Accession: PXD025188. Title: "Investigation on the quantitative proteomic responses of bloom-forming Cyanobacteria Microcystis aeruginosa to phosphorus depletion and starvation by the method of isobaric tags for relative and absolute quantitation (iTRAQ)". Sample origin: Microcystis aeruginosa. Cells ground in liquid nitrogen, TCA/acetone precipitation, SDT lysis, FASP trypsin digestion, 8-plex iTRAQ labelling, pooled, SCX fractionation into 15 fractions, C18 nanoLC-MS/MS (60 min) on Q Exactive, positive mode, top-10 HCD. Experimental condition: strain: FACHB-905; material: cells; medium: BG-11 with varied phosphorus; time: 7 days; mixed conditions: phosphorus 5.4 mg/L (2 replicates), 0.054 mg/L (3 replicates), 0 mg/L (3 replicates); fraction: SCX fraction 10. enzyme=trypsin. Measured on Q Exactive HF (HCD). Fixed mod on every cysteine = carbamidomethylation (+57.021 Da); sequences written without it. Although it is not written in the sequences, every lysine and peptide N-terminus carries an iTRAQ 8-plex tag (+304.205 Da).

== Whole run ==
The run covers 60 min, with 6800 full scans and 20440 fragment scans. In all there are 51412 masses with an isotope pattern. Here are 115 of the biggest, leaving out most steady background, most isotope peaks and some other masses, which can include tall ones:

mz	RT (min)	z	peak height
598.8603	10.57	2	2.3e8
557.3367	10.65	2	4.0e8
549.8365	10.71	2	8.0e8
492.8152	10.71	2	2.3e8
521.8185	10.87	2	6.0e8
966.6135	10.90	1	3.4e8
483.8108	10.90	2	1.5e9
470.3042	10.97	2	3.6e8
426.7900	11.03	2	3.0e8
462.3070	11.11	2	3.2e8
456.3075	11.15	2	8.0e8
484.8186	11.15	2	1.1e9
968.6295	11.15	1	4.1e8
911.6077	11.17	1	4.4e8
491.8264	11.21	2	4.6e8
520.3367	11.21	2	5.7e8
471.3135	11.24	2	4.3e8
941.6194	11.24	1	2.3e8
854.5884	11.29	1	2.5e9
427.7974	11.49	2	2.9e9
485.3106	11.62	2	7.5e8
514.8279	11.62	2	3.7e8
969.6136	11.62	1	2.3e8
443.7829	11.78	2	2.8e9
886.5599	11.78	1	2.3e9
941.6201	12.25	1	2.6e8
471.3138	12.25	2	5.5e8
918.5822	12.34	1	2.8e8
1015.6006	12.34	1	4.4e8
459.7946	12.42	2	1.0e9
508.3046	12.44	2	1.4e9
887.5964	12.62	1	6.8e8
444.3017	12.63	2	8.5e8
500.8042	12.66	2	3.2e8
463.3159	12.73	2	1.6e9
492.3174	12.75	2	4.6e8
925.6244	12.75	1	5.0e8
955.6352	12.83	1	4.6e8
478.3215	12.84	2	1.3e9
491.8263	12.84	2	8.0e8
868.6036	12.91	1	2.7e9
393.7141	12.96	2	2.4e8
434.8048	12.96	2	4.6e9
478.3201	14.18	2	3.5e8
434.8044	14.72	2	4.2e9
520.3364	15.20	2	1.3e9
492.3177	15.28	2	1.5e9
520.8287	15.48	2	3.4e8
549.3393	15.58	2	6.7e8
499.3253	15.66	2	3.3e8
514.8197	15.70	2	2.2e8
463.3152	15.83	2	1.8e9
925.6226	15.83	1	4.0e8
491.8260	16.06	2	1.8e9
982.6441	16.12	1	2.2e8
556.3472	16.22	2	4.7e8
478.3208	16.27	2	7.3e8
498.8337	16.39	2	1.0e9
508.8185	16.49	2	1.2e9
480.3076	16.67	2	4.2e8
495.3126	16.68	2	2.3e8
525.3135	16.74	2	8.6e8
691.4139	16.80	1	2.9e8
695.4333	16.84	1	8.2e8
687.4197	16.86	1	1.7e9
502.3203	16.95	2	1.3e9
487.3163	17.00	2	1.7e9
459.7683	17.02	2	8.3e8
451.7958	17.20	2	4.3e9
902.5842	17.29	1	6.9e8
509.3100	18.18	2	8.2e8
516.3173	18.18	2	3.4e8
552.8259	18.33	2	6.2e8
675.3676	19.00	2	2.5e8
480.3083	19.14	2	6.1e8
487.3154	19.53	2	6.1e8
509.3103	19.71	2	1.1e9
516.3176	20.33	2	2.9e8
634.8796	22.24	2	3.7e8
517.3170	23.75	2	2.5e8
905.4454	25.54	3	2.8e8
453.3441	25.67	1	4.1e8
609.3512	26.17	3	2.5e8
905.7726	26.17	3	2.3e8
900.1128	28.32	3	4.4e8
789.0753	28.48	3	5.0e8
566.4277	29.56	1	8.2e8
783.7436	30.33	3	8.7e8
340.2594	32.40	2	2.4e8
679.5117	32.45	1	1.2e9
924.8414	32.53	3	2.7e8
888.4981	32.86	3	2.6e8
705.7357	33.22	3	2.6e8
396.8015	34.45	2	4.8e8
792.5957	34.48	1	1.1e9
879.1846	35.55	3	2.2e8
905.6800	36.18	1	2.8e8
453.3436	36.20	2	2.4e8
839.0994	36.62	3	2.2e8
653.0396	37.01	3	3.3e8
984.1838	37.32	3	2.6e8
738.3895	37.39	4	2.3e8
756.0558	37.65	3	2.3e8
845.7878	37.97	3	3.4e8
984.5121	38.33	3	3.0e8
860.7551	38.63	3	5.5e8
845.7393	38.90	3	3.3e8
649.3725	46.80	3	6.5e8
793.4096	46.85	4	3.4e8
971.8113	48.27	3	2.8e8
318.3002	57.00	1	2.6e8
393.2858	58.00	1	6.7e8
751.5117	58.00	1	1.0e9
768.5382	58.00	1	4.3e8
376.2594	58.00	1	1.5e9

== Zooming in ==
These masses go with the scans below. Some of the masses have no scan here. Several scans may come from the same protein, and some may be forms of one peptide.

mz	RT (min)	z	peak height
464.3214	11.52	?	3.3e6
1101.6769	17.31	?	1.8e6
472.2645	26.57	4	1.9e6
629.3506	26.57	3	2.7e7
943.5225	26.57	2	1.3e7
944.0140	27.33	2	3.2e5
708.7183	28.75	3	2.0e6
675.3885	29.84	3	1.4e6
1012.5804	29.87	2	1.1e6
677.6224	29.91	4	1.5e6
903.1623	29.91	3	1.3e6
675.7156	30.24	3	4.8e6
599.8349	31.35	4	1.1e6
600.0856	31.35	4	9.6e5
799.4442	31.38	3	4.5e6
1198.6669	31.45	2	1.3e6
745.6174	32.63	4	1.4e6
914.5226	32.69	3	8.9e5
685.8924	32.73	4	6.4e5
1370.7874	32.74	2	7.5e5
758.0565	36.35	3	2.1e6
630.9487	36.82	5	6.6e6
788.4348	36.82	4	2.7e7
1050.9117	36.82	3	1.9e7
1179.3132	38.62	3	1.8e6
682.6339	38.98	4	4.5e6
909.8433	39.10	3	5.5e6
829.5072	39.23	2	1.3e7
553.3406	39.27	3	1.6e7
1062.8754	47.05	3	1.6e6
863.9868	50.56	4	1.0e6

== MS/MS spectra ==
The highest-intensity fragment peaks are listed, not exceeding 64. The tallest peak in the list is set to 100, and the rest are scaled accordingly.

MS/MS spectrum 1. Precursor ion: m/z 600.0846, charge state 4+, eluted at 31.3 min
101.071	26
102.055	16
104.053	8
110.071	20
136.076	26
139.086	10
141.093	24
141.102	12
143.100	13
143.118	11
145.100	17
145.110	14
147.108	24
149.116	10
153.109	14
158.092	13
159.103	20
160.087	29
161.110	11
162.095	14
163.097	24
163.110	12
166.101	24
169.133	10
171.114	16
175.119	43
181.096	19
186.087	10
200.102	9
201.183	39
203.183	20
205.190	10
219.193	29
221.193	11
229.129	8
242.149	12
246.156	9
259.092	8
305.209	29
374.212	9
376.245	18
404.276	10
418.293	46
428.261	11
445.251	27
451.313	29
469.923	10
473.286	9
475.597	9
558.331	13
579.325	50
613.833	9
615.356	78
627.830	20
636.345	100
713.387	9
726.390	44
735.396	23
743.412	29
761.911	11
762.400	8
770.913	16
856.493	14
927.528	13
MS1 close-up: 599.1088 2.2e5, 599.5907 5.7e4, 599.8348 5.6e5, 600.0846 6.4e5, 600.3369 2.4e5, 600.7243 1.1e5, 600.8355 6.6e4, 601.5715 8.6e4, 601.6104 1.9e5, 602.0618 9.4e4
Peak annotations:
m/z 636.35: b8 2+
m/z 615.36: y6
m/z 579.33: b7 2+
m/z 418.29: b1
m/z 175.12: y1
m/z 743.41: y7
m/z 305.21: whole tag
m/z 445.25: y4
m/z 101.07: imm. Q
m/z 735.40: b10 2+
m/z 627.83: b8-NH3 2+
m/z 770.91: b11 2+
m/z 171.11: internal GL
m/z 102.06: imm. E
m/z 856.49: y8
m/z 558.33: y5
m/z 158.09: y1-NH3
m/z 927.53: y9
m/z 242.15: internal LQ
m/z 143.12: internal GL-CO
m/z 761.91: b11-H2O 2+
m/z 186.09: internal QG
m/z 374.21: y3
m/z 473.29: b5 2+
m/z 246.16: y2
m/z 200.10: internal AQ
m/z 229.13: y2-NH3
m/z 762.40: b11-NH3 2+
Interpretation: ILEREPDNPTALQGLAQAR as its M+1 isotope, probability 0.99
From: TPR domain protein (MAE_46210, B0JUJ5)

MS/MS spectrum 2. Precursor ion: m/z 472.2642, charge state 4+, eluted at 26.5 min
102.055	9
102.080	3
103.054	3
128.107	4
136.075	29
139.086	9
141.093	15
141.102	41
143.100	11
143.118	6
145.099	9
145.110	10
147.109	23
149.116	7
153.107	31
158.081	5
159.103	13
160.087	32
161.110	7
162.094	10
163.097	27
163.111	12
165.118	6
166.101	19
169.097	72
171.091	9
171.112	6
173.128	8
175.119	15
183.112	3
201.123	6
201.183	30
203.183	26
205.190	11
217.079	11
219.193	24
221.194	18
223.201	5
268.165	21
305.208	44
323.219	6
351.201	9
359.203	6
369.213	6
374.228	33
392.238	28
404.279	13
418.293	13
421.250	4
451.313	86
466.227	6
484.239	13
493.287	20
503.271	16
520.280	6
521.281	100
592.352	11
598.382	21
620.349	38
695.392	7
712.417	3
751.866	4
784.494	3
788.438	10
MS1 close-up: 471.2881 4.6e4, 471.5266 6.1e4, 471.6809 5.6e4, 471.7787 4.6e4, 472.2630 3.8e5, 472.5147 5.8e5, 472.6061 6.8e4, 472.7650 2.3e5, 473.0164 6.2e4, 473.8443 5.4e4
Peak annotations:
m/z 521.28: b2
m/z 451.31: y1
m/z 305.21: whole tag
m/z 620.35: b3
m/z 392.24: b1
m/z 598.38: y2
m/z 268.17: internal VPA
m/z 493.29: a2
m/z 503.27: b2-H2O
m/z 592.35: a3
m/z 788.44: b5
m/z 102.06: imm. E
m/z 695.39: y3-NH3
m/z 712.42: y3
Interpretation: SEVPAVTDANFK, probability 0.99
From: Thioredoxin (trxA, B0JMT7)

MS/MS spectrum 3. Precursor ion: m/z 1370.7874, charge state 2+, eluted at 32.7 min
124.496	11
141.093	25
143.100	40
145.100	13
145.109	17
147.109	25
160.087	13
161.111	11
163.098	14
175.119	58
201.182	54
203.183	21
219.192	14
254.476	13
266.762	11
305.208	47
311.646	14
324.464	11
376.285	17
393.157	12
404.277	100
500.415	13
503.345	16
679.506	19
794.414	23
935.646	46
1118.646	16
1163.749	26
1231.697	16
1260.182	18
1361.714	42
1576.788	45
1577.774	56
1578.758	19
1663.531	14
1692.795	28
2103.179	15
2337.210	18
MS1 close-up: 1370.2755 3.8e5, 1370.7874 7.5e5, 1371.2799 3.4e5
Peak annotations:
m/z 404.28: b1
m/z 175.12: y1
m/z 935.65: b3
m/z 1576.79: y14
m/z 1163.75: b5
m/z 794.41: y7
m/z 376.29: a1
m/z 503.35: b2
m/z 1231.70: y11
Interpretation: VVKLN(deam)TDENPIIASQYGIR as its M+1 isotope, probability 0.70 or VVKLNTDENPIIASQYGIR as its M+2 isotope, probability 0.20
The 1 Da shift has two readings: isotope or deamidation.
From: Thioredoxin (trxA, B0JMT7)

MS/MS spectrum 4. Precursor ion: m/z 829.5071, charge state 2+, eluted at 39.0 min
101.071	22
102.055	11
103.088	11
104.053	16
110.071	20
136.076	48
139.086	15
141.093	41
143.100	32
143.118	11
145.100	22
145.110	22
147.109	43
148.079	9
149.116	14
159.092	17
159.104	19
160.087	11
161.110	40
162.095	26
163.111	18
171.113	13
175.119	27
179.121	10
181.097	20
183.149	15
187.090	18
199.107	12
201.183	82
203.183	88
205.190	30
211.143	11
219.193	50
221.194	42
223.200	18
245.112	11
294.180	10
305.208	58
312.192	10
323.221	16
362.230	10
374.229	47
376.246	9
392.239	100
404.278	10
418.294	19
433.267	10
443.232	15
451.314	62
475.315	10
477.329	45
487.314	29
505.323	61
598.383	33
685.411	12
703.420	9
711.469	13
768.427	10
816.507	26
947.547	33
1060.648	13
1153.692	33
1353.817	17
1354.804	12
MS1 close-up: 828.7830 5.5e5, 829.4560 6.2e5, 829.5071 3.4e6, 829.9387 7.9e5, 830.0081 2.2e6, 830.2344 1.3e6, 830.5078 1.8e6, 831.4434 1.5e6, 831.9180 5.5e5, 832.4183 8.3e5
Peak annotations:
m/z 392.24: b1
m/z 451.31: y1
m/z 505.32: b2
m/z 305.21: whole tag
m/z 477.33: a2
m/z 947.55: b6
m/z 1153.69: y7
m/z 598.38: y2
m/z 487.31: b2-H2O
m/z 816.51: b5
m/z 104.05: imm. M
m/z 443.23: internal PTLM
m/z 711.47: y3
m/z 1060.65: b7
m/z 685.41: b4-H2O
m/z 312.19: internal IPT
m/z 294.18: internal IPT-H2O
m/z 703.42: b4
Interpretation: SIPTLMIFK, probability 0.99
From: Thioredoxin (trxA, B0JMT7)

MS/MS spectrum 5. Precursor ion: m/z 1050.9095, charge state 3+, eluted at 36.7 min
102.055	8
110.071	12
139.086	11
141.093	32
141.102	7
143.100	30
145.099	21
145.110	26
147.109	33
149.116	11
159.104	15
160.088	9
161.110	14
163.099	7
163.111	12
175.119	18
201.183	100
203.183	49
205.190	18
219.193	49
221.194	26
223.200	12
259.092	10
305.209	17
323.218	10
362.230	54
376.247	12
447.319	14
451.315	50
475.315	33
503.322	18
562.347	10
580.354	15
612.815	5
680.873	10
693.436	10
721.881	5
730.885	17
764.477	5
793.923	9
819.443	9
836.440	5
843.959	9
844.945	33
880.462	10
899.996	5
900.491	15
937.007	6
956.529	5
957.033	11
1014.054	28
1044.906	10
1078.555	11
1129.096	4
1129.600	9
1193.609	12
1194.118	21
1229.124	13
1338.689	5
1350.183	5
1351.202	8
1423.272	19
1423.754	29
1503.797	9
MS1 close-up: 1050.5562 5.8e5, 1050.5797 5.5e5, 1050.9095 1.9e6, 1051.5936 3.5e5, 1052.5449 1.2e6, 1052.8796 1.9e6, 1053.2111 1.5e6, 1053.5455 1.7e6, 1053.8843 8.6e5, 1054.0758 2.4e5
Peak annotations:
m/z 362.23: b1
m/z 451.32: y1
m/z 475.32: b2
m/z 1014.05: b16 2+
m/z 1194.12: b19 2+ 13C
m/z 305.21: whole tag
m/z 900.49: b14 2+ 13C
m/z 580.35: y2
m/z 447.32: a2
m/z 1229.12: b20 2+
m/z 1193.61: b19 2+
m/z 957.03: b15 2+ 13C
m/z 1078.56: b17 2+
m/z 1044.91: precursor-NH3 3+
m/z 562.35: b3
m/z 680.87: b10 2+
m/z 693.44: y3
m/z 793.92: b12 2+
m/z 819.44: b5
m/z 1129.60: b18 2+ 13C
m/z 102.06: imm. E
m/z 764.48: y4
m/z 956.53: b15 2+
m/z 900.00: b14 2+
m/z 1350.18: b22 2+
m/z 1129.10: b18 2+
Interpretation: GISQENASLRPEVILDETEALEK as its M+1 isotope, probability 0.99
From: Cyanophycin synthetase (cphA, B0JJC6)

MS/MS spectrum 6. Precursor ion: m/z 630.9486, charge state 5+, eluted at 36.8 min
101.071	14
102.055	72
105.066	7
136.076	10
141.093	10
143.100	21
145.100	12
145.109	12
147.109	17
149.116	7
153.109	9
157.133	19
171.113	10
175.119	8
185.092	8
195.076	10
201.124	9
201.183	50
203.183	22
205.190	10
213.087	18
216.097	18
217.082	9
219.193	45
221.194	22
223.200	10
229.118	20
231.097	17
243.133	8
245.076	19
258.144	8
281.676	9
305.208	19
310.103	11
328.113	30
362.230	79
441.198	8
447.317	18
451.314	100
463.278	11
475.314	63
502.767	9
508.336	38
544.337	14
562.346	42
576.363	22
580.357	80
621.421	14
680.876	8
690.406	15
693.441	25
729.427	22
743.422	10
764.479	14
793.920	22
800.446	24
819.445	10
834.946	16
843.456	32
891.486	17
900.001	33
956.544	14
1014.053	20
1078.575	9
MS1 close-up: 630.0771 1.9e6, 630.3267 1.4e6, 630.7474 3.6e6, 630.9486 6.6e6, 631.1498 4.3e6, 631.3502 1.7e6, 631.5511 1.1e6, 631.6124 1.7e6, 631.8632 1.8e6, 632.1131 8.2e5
Peak annotations:
m/z 451.31: y1
m/z 580.36: y2
m/z 362.23: b1
m/z 102.06: imm. E
m/z 475.31: b2
m/z 562.35: b3
m/z 900.00: b14 2+
m/z 843.46: b13 2+
m/z 693.44: y3
m/z 793.92: b12 2+
m/z 229.12: internal EV
m/z 1014.05: b16 2+
m/z 245.08: internal DE
m/z 305.21: whole tag
m/z 213.09: internal ET-H2O
m/z 447.32: a2
m/z 216.10: internal SQ
m/z 891.49: b14-NH3 2+
m/z 231.10: internal ET
m/z 834.95: b13-NH3 2+
m/z 690.41: b4
m/z 544.34: b3-H2O
m/z 101.07: imm. Q
m/z 764.48: y4
m/z 956.54: b15 2+
m/z 819.45: b5
m/z 201.12: internal IS
m/z 281.68: y2-H2O 2+
m/z 1078.58: b17 2+
m/z 217.08: internal DE-CO
m/z 680.88: b10 2+
m/z 243.13: internal LE
Interpretation: GISQENASLRPEVILDETEALEK as its M+1 isotope, probability 0.99
From: Cyanophycin synthetase (cphA, B0JJC6)

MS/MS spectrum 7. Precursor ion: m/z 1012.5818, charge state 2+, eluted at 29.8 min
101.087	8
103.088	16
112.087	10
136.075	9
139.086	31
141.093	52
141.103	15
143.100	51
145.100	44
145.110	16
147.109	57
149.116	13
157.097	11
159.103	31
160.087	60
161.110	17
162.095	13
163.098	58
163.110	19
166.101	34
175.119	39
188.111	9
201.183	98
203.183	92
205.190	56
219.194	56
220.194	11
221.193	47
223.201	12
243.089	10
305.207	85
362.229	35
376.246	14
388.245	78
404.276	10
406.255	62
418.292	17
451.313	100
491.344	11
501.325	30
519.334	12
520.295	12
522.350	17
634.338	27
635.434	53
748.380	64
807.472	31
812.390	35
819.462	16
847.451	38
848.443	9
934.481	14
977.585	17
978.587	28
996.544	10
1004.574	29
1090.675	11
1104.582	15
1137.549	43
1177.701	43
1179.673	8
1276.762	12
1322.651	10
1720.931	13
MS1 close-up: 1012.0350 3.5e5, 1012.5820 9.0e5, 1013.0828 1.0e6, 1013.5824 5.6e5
Peak annotations:
m/z 451.31: y1
m/z 305.21: whole tag
m/z 748.38: b4
m/z 406.26: b1
m/z 635.43: y3
m/z 1177.70: y9
m/z 847.45: b5
m/z 807.47: y5
m/z 634.34: b3
m/z 977.59: y7
m/z 522.35: y2
m/z 1104.58: b8
m/z 934.48: b6
m/z 520.30: b2
m/z 1276.76: y10
m/z 1090.68: y8
Interpretation: TNNNVSLGLGDLAK, probability 0.99
From: Photosystem II extrinsic protein V (psbV, B0JSW0)

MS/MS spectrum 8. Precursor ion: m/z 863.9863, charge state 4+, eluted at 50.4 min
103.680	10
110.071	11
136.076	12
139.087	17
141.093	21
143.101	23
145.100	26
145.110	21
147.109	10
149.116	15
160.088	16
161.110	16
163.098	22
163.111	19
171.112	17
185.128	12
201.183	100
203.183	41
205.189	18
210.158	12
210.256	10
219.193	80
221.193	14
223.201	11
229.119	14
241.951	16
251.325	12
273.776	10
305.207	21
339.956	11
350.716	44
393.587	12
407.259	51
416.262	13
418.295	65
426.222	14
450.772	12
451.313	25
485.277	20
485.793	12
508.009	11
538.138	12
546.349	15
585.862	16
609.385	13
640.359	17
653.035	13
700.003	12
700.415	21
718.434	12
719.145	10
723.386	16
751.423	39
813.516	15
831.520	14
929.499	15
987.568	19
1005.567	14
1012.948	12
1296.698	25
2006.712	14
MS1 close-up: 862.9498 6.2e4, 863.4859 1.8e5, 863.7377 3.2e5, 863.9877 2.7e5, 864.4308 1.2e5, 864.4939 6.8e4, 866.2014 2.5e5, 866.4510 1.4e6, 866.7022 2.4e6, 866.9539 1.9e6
Peak annotations:
m/z 418.30: b1
m/z 1296.70: b10
m/z 451.31: y1
m/z 700.42: b4-H2O
m/z 987.57: b7-H2O
m/z 723.39: y7 2+
m/z 585.86: y5 2+
m/z 546.35: b2
m/z 929.50: y11 2+
m/z 813.52: b5-H2O
m/z 831.52: b5
m/z 1005.57: b7
m/z 609.39: y3
m/z 718.43: b4
Interpretation: IQATLSSFSGILAVELACDKEGTK as its M+2 isotope, probability 0.90
From: Cyanophycin synthetase (cphA, B0JJC6)

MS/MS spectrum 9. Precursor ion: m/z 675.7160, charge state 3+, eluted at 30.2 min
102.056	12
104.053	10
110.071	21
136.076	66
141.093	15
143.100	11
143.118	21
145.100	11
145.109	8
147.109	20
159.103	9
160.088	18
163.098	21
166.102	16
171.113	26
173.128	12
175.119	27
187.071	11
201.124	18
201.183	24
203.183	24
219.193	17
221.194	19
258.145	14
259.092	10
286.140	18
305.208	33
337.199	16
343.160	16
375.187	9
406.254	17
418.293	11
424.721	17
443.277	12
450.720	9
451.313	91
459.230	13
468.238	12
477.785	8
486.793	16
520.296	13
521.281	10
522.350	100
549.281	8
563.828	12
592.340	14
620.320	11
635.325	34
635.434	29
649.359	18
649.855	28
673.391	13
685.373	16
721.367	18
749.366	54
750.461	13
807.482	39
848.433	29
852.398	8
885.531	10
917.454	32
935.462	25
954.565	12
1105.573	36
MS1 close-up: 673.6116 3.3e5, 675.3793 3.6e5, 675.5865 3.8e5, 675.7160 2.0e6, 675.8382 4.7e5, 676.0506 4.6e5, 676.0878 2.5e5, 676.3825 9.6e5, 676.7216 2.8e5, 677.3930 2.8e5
Compared with scan 7, the neutral mass is about 0.98 Da heavier. Recurring here: that scan's b1, y1, y2, y3 and y5. Moved by the same mass: that scan's b2 to 521.28, b3 to 635.33, b4 to 749.37, b5 to 848.43, b6 to 935.46.
Peak annotations:
m/z 522.35: y2
m/z 451.31: y1
m/z 749.37: b4
m/z 807.48: y5
m/z 1105.57: b8
m/z 635.33: b3
m/z 305.21: whole tag
m/z 917.45: b6-H2O
m/z 848.43: b5
m/z 635.43: y3
m/z 935.46: b6
m/z 721.37: a4
m/z 406.25: b1
m/z 343.16: internal GLGD
m/z 258.15: internal SLG
m/z 750.46: y4
m/z 521.28: b2
Interpretation: TN(deam)NNVSLGLGDLAK, probability 0.65 or TNN(deam)NVSLGLGDLAK, probability 0.30
The peaks do not settle the modification site.
From: Photosystem II extrinsic protein V (psbV, B0JSW0)

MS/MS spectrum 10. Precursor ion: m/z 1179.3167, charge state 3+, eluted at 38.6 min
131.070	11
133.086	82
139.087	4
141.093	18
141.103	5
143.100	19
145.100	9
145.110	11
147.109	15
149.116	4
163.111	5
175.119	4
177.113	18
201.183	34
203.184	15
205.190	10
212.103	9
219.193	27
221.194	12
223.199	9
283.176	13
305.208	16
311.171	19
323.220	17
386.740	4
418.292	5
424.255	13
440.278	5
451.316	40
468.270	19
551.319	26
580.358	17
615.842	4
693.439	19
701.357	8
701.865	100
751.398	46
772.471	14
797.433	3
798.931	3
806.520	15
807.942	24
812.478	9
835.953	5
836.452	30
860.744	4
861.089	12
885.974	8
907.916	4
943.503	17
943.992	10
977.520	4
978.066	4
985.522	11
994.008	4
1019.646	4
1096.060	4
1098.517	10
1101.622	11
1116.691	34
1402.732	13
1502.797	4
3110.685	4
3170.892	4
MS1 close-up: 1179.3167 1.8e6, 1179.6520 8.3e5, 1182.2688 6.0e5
Peak annotations: none made
Interpretation: not identified

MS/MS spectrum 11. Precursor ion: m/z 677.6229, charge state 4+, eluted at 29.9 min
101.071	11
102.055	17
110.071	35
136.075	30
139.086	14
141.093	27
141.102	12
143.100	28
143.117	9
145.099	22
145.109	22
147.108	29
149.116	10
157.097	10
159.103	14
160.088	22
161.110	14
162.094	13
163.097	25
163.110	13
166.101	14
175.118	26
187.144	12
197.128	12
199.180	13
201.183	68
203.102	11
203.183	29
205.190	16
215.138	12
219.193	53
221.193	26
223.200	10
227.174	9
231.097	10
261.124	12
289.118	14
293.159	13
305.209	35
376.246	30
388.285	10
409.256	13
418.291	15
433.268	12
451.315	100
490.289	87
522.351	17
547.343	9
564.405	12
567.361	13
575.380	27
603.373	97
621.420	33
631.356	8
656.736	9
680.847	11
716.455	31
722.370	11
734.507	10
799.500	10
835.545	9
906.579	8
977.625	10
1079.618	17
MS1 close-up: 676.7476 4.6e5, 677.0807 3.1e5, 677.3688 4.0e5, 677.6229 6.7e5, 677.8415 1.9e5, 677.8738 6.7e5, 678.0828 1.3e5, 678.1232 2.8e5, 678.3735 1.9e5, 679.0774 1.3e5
Peak annotations:
m/z 451.32: y1
m/z 603.37: b4
m/z 490.29: b3
m/z 305.21: whole tag
m/z 110.07: imm. H
m/z 621.42: y3
m/z 716.46: b5
m/z 376.25: b1
m/z 575.38: a4
m/z 102.06: imm. E
m/z 433.27: b2
m/z 564.41: y2
m/z 734.51: y4
m/z 799.50: b6-H2O
m/z 977.63: y7
m/z 835.55: y5
m/z 906.58: y6
Interpretation: AGGIITEDTAMNNHAATIGLK as its M+1 isotope, probability 0.90
From: Pyruvate kinase (MAE_27980, B0JJH8)

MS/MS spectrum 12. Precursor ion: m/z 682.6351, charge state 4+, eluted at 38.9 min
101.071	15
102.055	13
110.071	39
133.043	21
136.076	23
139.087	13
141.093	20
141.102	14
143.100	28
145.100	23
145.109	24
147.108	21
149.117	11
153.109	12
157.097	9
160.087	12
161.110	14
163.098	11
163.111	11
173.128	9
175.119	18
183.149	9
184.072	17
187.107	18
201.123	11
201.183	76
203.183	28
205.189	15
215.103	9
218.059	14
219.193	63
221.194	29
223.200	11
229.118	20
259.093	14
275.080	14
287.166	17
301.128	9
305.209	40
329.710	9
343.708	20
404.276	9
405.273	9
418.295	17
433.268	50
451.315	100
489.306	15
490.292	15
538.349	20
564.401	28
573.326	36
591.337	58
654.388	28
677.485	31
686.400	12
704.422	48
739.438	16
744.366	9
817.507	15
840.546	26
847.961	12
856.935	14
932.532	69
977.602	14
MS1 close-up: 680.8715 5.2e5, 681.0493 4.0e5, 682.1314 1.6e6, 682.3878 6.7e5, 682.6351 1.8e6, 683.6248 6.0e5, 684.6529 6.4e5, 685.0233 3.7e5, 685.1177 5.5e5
Peak annotations:
m/z 451.32: y1
m/z 932.53: b6
m/z 591.34: b3
m/z 433.27: b1
m/z 704.42: b4
m/z 305.21: whole tag
m/z 110.07: imm. H
m/z 573.33: b3-H2O
m/z 677.49: y3
m/z 564.40: y2
m/z 654.39: y9 2+
m/z 840.55: y4
m/z 136.08: imm. Y
m/z 133.04: imm. C(cam)
m/z 229.12: internal LD
m/z 187.11: internal DV-CO
m/z 739.44: y11 2+
m/z 101.07: imm. Q
m/z 489.31: y5 2+
m/z 490.29: b2
m/z 817.51: b5
m/z 218.06: internal GC
m/z 977.60: y5
m/z 275.08: internal GCG
m/z 847.96: y13 2+
m/z 201.12: internal LD-CO
m/z 301.13: internal HY
m/z 405.27: a1
m/z 157.10: internal VG
m/z 215.10: internal DV
Interpretation: QGTILDVGCGLGATTHYLLK as its M+2 isotope, probability 0.99
From: Putative methyltransferase (MAE_59960, B0JJW4)

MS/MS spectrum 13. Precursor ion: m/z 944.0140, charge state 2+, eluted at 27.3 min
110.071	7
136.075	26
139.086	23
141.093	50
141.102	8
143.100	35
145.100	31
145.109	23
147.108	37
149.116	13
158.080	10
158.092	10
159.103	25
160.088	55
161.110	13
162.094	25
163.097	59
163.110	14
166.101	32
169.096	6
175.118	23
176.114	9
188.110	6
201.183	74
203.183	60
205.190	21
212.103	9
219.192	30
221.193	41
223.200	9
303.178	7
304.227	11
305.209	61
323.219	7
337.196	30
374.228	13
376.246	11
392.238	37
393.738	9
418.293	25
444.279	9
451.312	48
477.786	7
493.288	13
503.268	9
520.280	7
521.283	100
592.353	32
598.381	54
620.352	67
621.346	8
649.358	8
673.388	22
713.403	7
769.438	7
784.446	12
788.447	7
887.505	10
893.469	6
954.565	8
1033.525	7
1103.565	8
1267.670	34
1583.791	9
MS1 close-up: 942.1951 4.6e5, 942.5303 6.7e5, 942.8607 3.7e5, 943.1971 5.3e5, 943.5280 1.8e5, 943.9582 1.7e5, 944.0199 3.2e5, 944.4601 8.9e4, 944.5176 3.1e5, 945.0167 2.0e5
Against scan 2, this peptide measures about 0.99 Da heavier. Recurring here: that scan's b1, b2, b3, b5, y1 and y2. Moved by the same mass: scan 2's y3 to 713.40.
Peak annotations:
m/z 521.28: b2
m/z 620.35: b3
m/z 305.21: whole tag
m/z 598.38: y2
m/z 451.31: y1
m/z 392.24: b1
m/z 1267.67: y9
m/z 592.35: a3
m/z 493.29: a2
m/z 784.45: y4
m/z 887.51: b6
m/z 503.27: b2-H2O
m/z 1103.57: b8
m/z 713.40: y3
m/z 788.45: b5
Interpretation: SEVPAVTDAN(deam)FK, probability 0.99
From: Thioredoxin (trxA, B0JMT7)

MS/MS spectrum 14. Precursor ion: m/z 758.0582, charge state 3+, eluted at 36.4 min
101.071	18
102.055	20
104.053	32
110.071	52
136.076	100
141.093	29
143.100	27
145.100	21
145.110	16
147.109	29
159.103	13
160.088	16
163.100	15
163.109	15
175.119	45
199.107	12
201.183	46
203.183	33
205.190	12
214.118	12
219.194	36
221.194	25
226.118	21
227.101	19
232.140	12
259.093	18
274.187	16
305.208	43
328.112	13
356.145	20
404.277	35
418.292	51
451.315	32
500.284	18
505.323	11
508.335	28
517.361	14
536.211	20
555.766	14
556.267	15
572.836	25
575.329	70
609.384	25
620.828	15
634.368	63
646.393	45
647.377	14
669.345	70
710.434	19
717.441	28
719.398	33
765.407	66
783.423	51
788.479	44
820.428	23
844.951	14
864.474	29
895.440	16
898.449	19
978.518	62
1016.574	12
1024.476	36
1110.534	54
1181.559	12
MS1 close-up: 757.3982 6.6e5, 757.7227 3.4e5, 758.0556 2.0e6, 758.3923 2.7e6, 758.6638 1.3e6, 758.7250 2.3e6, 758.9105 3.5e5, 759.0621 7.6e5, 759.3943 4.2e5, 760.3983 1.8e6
Peak annotations:
m/z 575.33: y5
m/z 765.41: b4
m/z 634.37: b3
m/z 978.52: b6
m/z 1110.53: y10
m/z 110.07: imm. H
m/z 783.42: y7
m/z 418.29: b1
m/z 175.12: y1
m/z 104.05: imm. M
m/z 864.47: b5
m/z 102.06: imm. E
m/z 536.21: internal PDDHA
m/z 898.45: y8
m/z 556.27: y10 2+ 13C
m/z 555.77: y10 2+
m/z 328.11: internal PDD
m/z 1181.56: y11
m/z 232.14: y2
m/z 505.32: b2
Interpretation: ISEMVNLAPDDHAPFVGR, probability 0.99
From: Citramalate synthase (MAE_00040, B0JFN2)

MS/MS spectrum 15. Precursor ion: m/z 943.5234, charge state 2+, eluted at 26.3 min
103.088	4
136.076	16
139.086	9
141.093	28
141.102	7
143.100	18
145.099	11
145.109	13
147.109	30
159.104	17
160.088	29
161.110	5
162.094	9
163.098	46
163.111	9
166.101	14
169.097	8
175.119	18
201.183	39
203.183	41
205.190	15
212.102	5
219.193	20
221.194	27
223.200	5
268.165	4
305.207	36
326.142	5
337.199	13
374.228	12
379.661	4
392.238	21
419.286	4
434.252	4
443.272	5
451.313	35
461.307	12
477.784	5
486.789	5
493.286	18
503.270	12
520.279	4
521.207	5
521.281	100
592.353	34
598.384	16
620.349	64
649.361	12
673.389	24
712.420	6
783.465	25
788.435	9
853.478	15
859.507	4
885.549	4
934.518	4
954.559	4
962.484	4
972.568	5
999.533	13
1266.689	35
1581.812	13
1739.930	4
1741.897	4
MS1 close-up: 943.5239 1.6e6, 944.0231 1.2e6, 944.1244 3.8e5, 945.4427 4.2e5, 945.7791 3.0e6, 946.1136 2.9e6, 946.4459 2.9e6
The same neutral mass as scan 2, in a different charge state and at about the same time. Recurring here: scan 2's b1, b2, b3, b5, y1, y2 and y3.
Peak annotations:
m/z 521.28: b2
m/z 620.35: b3
m/z 305.21: whole tag
m/z 1266.69: y9
m/z 451.31: y1
m/z 592.35: a3
m/z 783.47: y4
m/z 392.24: b1
m/z 493.29: a2
m/z 598.38: y2
m/z 999.53: y6
m/z 503.27: b2-H2O
m/z 788.44: b5
m/z 712.42: y3
m/z 268.17: internal VPA
m/z 934.52: precursor-H2O 2+
Interpretation: SEVPAVTDANFK, probability 0.99
From: Thioredoxin (trxA, B0JMT7)

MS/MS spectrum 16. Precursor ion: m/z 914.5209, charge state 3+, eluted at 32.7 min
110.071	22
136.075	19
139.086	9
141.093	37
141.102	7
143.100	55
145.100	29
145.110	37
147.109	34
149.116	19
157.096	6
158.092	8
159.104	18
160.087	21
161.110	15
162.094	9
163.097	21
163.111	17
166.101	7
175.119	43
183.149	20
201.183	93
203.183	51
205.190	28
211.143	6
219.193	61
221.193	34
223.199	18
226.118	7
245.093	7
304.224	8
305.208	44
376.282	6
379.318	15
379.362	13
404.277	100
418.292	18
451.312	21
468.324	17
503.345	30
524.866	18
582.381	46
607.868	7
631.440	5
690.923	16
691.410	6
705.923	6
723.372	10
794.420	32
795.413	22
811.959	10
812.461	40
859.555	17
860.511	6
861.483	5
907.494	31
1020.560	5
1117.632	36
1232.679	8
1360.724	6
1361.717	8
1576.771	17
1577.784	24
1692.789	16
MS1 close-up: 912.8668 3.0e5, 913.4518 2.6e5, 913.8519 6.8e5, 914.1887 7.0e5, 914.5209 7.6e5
Peak annotations:
m/z 404.28: b1
m/z 582.38: b5 2+
m/z 305.21: whole tag
m/z 175.12: y1
m/z 812.46: b9 2+ 13C
m/z 1117.63: y10
m/z 794.42: y7
m/z 907.49: y8
m/z 503.35: b2
m/z 1577.78: y14 13C
m/z 136.08: imm. Y
m/z 524.87: b4 2+
m/z 468.32: b3 2+
m/z 1576.77: y14
m/z 723.37: y6
m/z 811.96: b9 2+
m/z 158.09: y1-NH3
m/z 1361.72: y12 13C
m/z 1360.72: y12
m/z 376.28: a1
Interpretation: VVKLN(deam)TDENPIIASQYGIR as its M+2 isotope, probability 0.90
From: Thioredoxin (trxA, B0JMT7)

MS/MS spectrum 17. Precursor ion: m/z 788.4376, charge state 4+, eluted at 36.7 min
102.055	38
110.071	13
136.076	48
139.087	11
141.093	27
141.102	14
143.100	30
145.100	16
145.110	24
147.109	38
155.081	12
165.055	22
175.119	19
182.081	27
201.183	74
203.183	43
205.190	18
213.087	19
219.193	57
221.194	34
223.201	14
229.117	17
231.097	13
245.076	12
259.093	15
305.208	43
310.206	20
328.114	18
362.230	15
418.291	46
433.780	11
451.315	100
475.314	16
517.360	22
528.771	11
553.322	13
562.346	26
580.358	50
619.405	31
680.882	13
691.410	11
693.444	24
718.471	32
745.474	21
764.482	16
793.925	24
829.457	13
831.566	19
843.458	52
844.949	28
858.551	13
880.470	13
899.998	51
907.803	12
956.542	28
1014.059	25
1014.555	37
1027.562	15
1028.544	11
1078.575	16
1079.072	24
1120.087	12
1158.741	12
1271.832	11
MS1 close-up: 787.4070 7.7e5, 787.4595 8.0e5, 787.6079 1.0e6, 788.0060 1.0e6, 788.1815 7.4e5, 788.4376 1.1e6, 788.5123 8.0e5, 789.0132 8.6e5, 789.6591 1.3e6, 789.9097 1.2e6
Peak annotations:
m/z 451.32: y1
m/z 843.46: b13 2+
m/z 900.00: b14 2+
m/z 580.36: y2
m/z 102.06: imm. E
m/z 1014.56: b16 2+ 13C
m/z 956.54: b15 2+
m/z 562.35: b3
m/z 1014.06: b16 2+
m/z 1079.07: b17 2+ 13C
m/z 693.44: y3
m/z 793.93: b12 2+
m/z 475.31: b2
m/z 764.48: y4
m/z 1078.58: b17 2+
m/z 362.23: b1
m/z 680.88: b10 2+
m/z 1120.09: b18-H2O 2+
Interpretation: GISQENASLRPEVILDETEALEK as its M+1 isotope, probability 0.99
From: Cyanophycin synthetase (cphA, B0JJC6)

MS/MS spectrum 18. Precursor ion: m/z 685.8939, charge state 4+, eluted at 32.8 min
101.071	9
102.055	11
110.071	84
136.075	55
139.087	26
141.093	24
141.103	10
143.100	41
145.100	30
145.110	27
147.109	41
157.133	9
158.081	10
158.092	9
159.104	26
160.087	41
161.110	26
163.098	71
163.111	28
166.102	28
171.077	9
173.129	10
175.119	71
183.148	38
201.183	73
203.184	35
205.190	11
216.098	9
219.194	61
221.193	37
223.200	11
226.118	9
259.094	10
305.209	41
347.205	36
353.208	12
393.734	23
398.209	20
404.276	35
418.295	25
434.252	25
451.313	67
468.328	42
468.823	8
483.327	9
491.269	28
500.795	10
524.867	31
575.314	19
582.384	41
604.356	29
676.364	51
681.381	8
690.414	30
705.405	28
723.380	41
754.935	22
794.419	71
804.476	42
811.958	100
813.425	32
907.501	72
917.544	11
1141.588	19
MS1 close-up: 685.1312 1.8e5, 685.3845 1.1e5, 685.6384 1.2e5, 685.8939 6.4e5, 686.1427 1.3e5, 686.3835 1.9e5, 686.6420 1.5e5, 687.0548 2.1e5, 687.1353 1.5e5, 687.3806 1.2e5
Peak annotations:
m/z 811.96: b9 2+
m/z 907.50: y8
m/z 175.12: y1
m/z 794.42: y7
m/z 136.08: imm. Y
m/z 468.33: b3 2+
m/z 582.38: b5 2+
m/z 723.38: y6
m/z 404.28: b1
m/z 524.87: b4 2+
m/z 690.41: b7 2+
m/z 491.27: y4-NH3
m/z 754.94: b8 2+
m/z 102.06: imm. E
m/z 101.07: imm. Q
m/z 158.09: y1-NH3
m/z 681.38: precursor-NH3 4+
Interpretation: VVKLN(deam)TDENPIIASQYGIR as its M+1 isotope, probability 0.90
From: Thioredoxin (trxA, B0JMT7)

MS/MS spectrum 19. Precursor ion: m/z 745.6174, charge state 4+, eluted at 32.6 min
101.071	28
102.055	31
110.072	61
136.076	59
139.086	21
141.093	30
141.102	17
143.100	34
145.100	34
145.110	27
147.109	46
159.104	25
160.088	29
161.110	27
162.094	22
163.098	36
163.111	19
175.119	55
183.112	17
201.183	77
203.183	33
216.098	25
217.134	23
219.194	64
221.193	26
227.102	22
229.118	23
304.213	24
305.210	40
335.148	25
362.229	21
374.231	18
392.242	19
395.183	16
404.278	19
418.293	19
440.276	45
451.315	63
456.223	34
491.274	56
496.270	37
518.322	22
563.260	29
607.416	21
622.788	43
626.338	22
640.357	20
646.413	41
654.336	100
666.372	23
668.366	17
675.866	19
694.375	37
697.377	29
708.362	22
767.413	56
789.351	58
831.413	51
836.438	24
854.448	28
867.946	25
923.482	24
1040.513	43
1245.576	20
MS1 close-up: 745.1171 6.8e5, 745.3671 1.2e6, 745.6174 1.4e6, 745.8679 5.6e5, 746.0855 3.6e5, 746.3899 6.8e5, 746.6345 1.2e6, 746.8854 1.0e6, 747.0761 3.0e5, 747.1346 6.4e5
Peak annotations: none made
Interpretation: not identified

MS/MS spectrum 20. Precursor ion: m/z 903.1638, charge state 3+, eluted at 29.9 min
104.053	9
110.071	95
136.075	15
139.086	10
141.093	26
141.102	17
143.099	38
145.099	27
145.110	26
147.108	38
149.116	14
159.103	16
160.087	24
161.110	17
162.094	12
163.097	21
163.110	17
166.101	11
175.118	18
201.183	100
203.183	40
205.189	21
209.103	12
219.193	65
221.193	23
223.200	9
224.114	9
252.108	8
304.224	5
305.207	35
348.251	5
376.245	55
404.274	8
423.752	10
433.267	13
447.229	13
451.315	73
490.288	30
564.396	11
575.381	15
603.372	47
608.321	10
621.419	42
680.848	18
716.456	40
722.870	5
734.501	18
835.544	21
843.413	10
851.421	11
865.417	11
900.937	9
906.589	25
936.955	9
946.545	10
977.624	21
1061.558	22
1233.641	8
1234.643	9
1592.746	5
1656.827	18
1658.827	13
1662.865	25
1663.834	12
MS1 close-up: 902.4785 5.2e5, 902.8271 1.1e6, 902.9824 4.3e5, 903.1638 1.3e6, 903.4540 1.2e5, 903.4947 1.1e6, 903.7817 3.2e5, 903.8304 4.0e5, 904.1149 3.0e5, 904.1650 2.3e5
Peak annotations:
m/z 110.07: imm. H
m/z 451.32: y1
m/z 376.25: b1
m/z 603.37: b4
m/z 621.42: y3
m/z 716.46: b5
m/z 305.21: whole tag
m/z 490.29: b3
m/z 906.59: y6
m/z 1061.56: b8
m/z 835.54: y5
m/z 977.62: y7
m/z 734.50: y4
m/z 575.38: a4
m/z 433.27: b2
m/z 564.40: y2
m/z 865.42: b14 2+
m/z 946.55: b7
m/z 900.94: b15 2+
m/z 104.05: imm. M
m/z 936.96: y15-NH3 2+
m/z 1234.64: b10 13C
m/z 1233.64: b10
m/z 348.25: a1
Interpretation: AGGIITEDTAMNNHAATIGLK as its M+1 isotope, probability 0.99
From: Pyruvate kinase (MAE_27980, B0JJH8)

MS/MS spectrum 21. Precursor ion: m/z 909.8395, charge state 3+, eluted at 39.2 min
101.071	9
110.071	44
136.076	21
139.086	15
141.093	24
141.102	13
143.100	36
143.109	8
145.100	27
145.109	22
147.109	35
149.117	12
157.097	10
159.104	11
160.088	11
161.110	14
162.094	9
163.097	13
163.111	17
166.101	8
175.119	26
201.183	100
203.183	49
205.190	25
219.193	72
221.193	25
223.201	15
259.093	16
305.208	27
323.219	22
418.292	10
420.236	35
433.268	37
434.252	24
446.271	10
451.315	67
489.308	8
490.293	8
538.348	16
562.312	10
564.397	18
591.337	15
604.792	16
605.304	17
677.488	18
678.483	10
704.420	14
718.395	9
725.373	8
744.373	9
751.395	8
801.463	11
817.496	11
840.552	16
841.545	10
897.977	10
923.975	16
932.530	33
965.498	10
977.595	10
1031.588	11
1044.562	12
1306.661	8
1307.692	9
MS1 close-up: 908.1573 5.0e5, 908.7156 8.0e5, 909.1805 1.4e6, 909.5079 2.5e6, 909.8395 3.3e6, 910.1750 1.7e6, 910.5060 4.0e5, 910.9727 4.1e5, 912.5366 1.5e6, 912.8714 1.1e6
Peak annotations:
m/z 451.32: y1
m/z 110.07: imm. H
m/z 433.27: b1
m/z 932.53: b6
m/z 305.21: whole tag
m/z 136.08: imm. Y
m/z 677.49: y3
m/z 564.40: y2
m/z 840.55: y4
m/z 591.34: b3
m/z 704.42: b4
m/z 1031.59: b7
m/z 817.50: b5
m/z 977.60: y5
m/z 101.07: imm. Q
m/z 489.31: y5 2+
m/z 490.29: b2
Interpretation: QGTILDVGCGLGATTHYLLK as its M+2 isotope, probability 0.99
From: Putative methyltransferase (MAE_59960, B0JJW4)

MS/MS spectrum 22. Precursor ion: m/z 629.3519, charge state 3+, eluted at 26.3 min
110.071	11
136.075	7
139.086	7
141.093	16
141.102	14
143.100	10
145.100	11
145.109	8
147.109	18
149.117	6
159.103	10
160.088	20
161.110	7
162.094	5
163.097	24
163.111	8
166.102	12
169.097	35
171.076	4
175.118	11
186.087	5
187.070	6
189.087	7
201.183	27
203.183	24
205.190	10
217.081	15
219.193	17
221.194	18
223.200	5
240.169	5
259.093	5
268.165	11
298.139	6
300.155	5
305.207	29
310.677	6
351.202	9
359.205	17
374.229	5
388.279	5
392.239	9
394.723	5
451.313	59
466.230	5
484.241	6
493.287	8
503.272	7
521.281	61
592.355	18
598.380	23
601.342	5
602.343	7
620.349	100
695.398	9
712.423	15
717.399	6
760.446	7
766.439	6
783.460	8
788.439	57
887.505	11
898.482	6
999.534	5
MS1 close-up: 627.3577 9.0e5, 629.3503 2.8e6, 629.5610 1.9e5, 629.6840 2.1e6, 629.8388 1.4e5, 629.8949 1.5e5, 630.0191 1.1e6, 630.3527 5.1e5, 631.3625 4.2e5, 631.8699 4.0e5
Same neutral mass as scan 15, at another charge and at about the same time. The peaks in common include that scan's b2, b3, b5, y1, y2, y3, y4 and y6.
Peak annotations:
m/z 620.35: b3
m/z 521.28: b2
m/z 451.31: y1
m/z 788.44: b5
m/z 169.10: internal PA
m/z 305.21: whole tag
m/z 598.38: y2
m/z 592.36: a3
m/z 217.08: internal TD
m/z 712.42: y3
m/z 141.10: internal PA-CO
m/z 887.51: b6
m/z 268.17: internal VPA
m/z 695.40: y3-NH3
m/z 392.24: b1
m/z 493.29: a2
m/z 783.46: y4
m/z 503.27: b2-H2O
m/z 760.45: a5
m/z 602.34: b3-H2O
m/z 898.48: y5
m/z 187.07: internal DA
m/z 717.40: b4
m/z 766.44: y4-NH3
m/z 186.09: internal AN
m/z 999.53: y6
Interpretation: SEVPAVTDANFK, probability 0.99
From: Thioredoxin (trxA, B0JMT7)

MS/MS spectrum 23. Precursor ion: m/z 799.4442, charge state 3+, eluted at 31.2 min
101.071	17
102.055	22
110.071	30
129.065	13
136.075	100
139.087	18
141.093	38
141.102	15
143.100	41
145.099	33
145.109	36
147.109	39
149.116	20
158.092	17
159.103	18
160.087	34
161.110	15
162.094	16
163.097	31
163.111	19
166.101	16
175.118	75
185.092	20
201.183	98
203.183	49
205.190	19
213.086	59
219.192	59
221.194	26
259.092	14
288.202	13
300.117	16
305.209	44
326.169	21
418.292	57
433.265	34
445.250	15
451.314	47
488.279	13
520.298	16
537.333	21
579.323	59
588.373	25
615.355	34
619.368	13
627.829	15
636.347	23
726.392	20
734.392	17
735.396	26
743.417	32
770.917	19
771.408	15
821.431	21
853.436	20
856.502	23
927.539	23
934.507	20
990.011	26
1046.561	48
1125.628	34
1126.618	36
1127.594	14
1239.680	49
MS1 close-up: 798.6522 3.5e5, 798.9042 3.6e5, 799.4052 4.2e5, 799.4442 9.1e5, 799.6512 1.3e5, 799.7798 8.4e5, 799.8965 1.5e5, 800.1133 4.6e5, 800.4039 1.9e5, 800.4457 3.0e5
Peak annotations:
m/z 175.12: y1
m/z 579.32: b7 2+
m/z 418.29: b1
m/z 1239.68: y12
m/z 1125.63: y11
m/z 615.36: y6
m/z 743.42: y7
m/z 735.40: b10 2+
m/z 990.01: y18 2+
m/z 856.50: y8
m/z 636.35: b8 2+
m/z 927.54: y9
m/z 102.06: imm. E
m/z 726.39: y14 2+
m/z 770.92: b11 2+
m/z 101.07: imm. Q
m/z 158.09: y1-NH3
m/z 445.25: y4
m/z 627.83: b8-NH3 2+
Interpretation: ILEREPDNPTALQGLAQAR, probability 0.99
From: TPR domain protein (MAE_46210, B0JUJ5)

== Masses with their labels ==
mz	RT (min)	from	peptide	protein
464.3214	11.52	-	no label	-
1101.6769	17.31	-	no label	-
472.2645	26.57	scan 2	SEVPAVTDANFK	trxA
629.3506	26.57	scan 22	SEVPAVTDANFK	trxA
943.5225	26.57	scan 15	SEVPAVTDANFK	trxA
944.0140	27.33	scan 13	SEVPAVTDAN(deam)FK	trxA
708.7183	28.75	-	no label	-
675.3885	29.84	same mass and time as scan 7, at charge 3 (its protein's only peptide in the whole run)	TNNNVSLGLGDLAK	psbV (rests on one peptide)
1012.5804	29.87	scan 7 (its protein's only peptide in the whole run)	TNNNVSLGLGDLAK	psbV (rests on one peptide)
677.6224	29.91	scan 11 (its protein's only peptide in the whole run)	AGGIITEDTAMNNHAATIGLK as its M+1 isotope	Pyruvate kinase (B0JJH8) (rests on one peptide)
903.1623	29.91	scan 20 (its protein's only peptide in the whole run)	AGGIITEDTAMNNHAATIGLK as its M+1 isotope	Pyruvate kinase (B0JJH8) (rests on one peptide)
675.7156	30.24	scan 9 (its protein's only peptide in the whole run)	TN(deam)NNVSLGLGDLAK (site uncertain)	psbV (rests on one peptide)
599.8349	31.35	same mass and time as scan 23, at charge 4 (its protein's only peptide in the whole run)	ILEREPDNPTALQGLAQAR	TPR domain protein (B0JUJ5) (rests on one peptide)
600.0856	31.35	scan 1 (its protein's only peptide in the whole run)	ILEREPDNPTALQGLAQAR as its M+1 isotope	TPR domain protein (B0JUJ5) (rests on one peptide)
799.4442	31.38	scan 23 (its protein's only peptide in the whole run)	ILEREPDNPTALQGLAQAR	TPR domain protein (B0JUJ5) (rests on one peptide)
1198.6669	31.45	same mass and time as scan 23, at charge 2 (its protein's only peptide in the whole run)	ILEREPDNPTALQGLAQAR	TPR domain protein (B0JUJ5) (rests on one peptide)
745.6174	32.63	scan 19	no label	-
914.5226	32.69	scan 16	VVKLN(deam)TDENPIIASQYGIR as its M+2 isotope	trxA
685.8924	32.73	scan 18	VVKLN(deam)TDENPIIASQYGIR as its M+1 isotope	trxA
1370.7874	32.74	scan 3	VVKLN(deam)TDENPIIASQYGIR as its M+1 isotope (uncertain)	trxA
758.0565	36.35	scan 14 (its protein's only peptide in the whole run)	ISEMVNLAPDDHAPFVGR	Citramalate synthase (B0JFN2) (rests on one peptide)
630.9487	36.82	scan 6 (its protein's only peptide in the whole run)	GISQENASLRPEVILDETEALEK as its M+1 isotope	cphA (rests on one peptide)
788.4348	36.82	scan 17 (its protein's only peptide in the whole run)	GISQENASLRPEVILDETEALEK as its M+1 isotope	cphA (rests on one peptide)
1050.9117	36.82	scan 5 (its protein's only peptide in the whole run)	GISQENASLRPEVILDETEALEK as its M+1 isotope	cphA (rests on one peptide)
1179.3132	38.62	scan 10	no label	-
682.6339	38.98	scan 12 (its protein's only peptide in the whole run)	QGTILDVGCGLGATTHYLLK as its M+2 isotope	Putative methyltransferase (B0JJW4) (rests on one peptide)
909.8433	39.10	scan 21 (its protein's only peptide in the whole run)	QGTILDVGCGLGATTHYLLK as its M+2 isotope	Putative methyltransferase (B0JJW4) (rests on one peptide)
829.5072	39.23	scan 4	SIPTLMIFK	trxA
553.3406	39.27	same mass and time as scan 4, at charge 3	SIPTLMIFK	trxA
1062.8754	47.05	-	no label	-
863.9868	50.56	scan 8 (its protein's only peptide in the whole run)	IQATLSSFSGILAVELACDKEGTK as its M+2 isotope	cphA (rests on one peptide)

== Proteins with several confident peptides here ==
- Scans 2, 3, 4, 13, 15, 16, 18 and 22: 3 peptides of Thioredoxin (trxA, B0JMT7). These scans cover residues 2-13 and 55-82 of its 110 residues.
- Scans 5, 6, 8 and 17: 2 peptides of Cyanophycin synthetase (cphA, B0JJC6). These scans cover residues 201-224 and 819-841 of its 877 residues.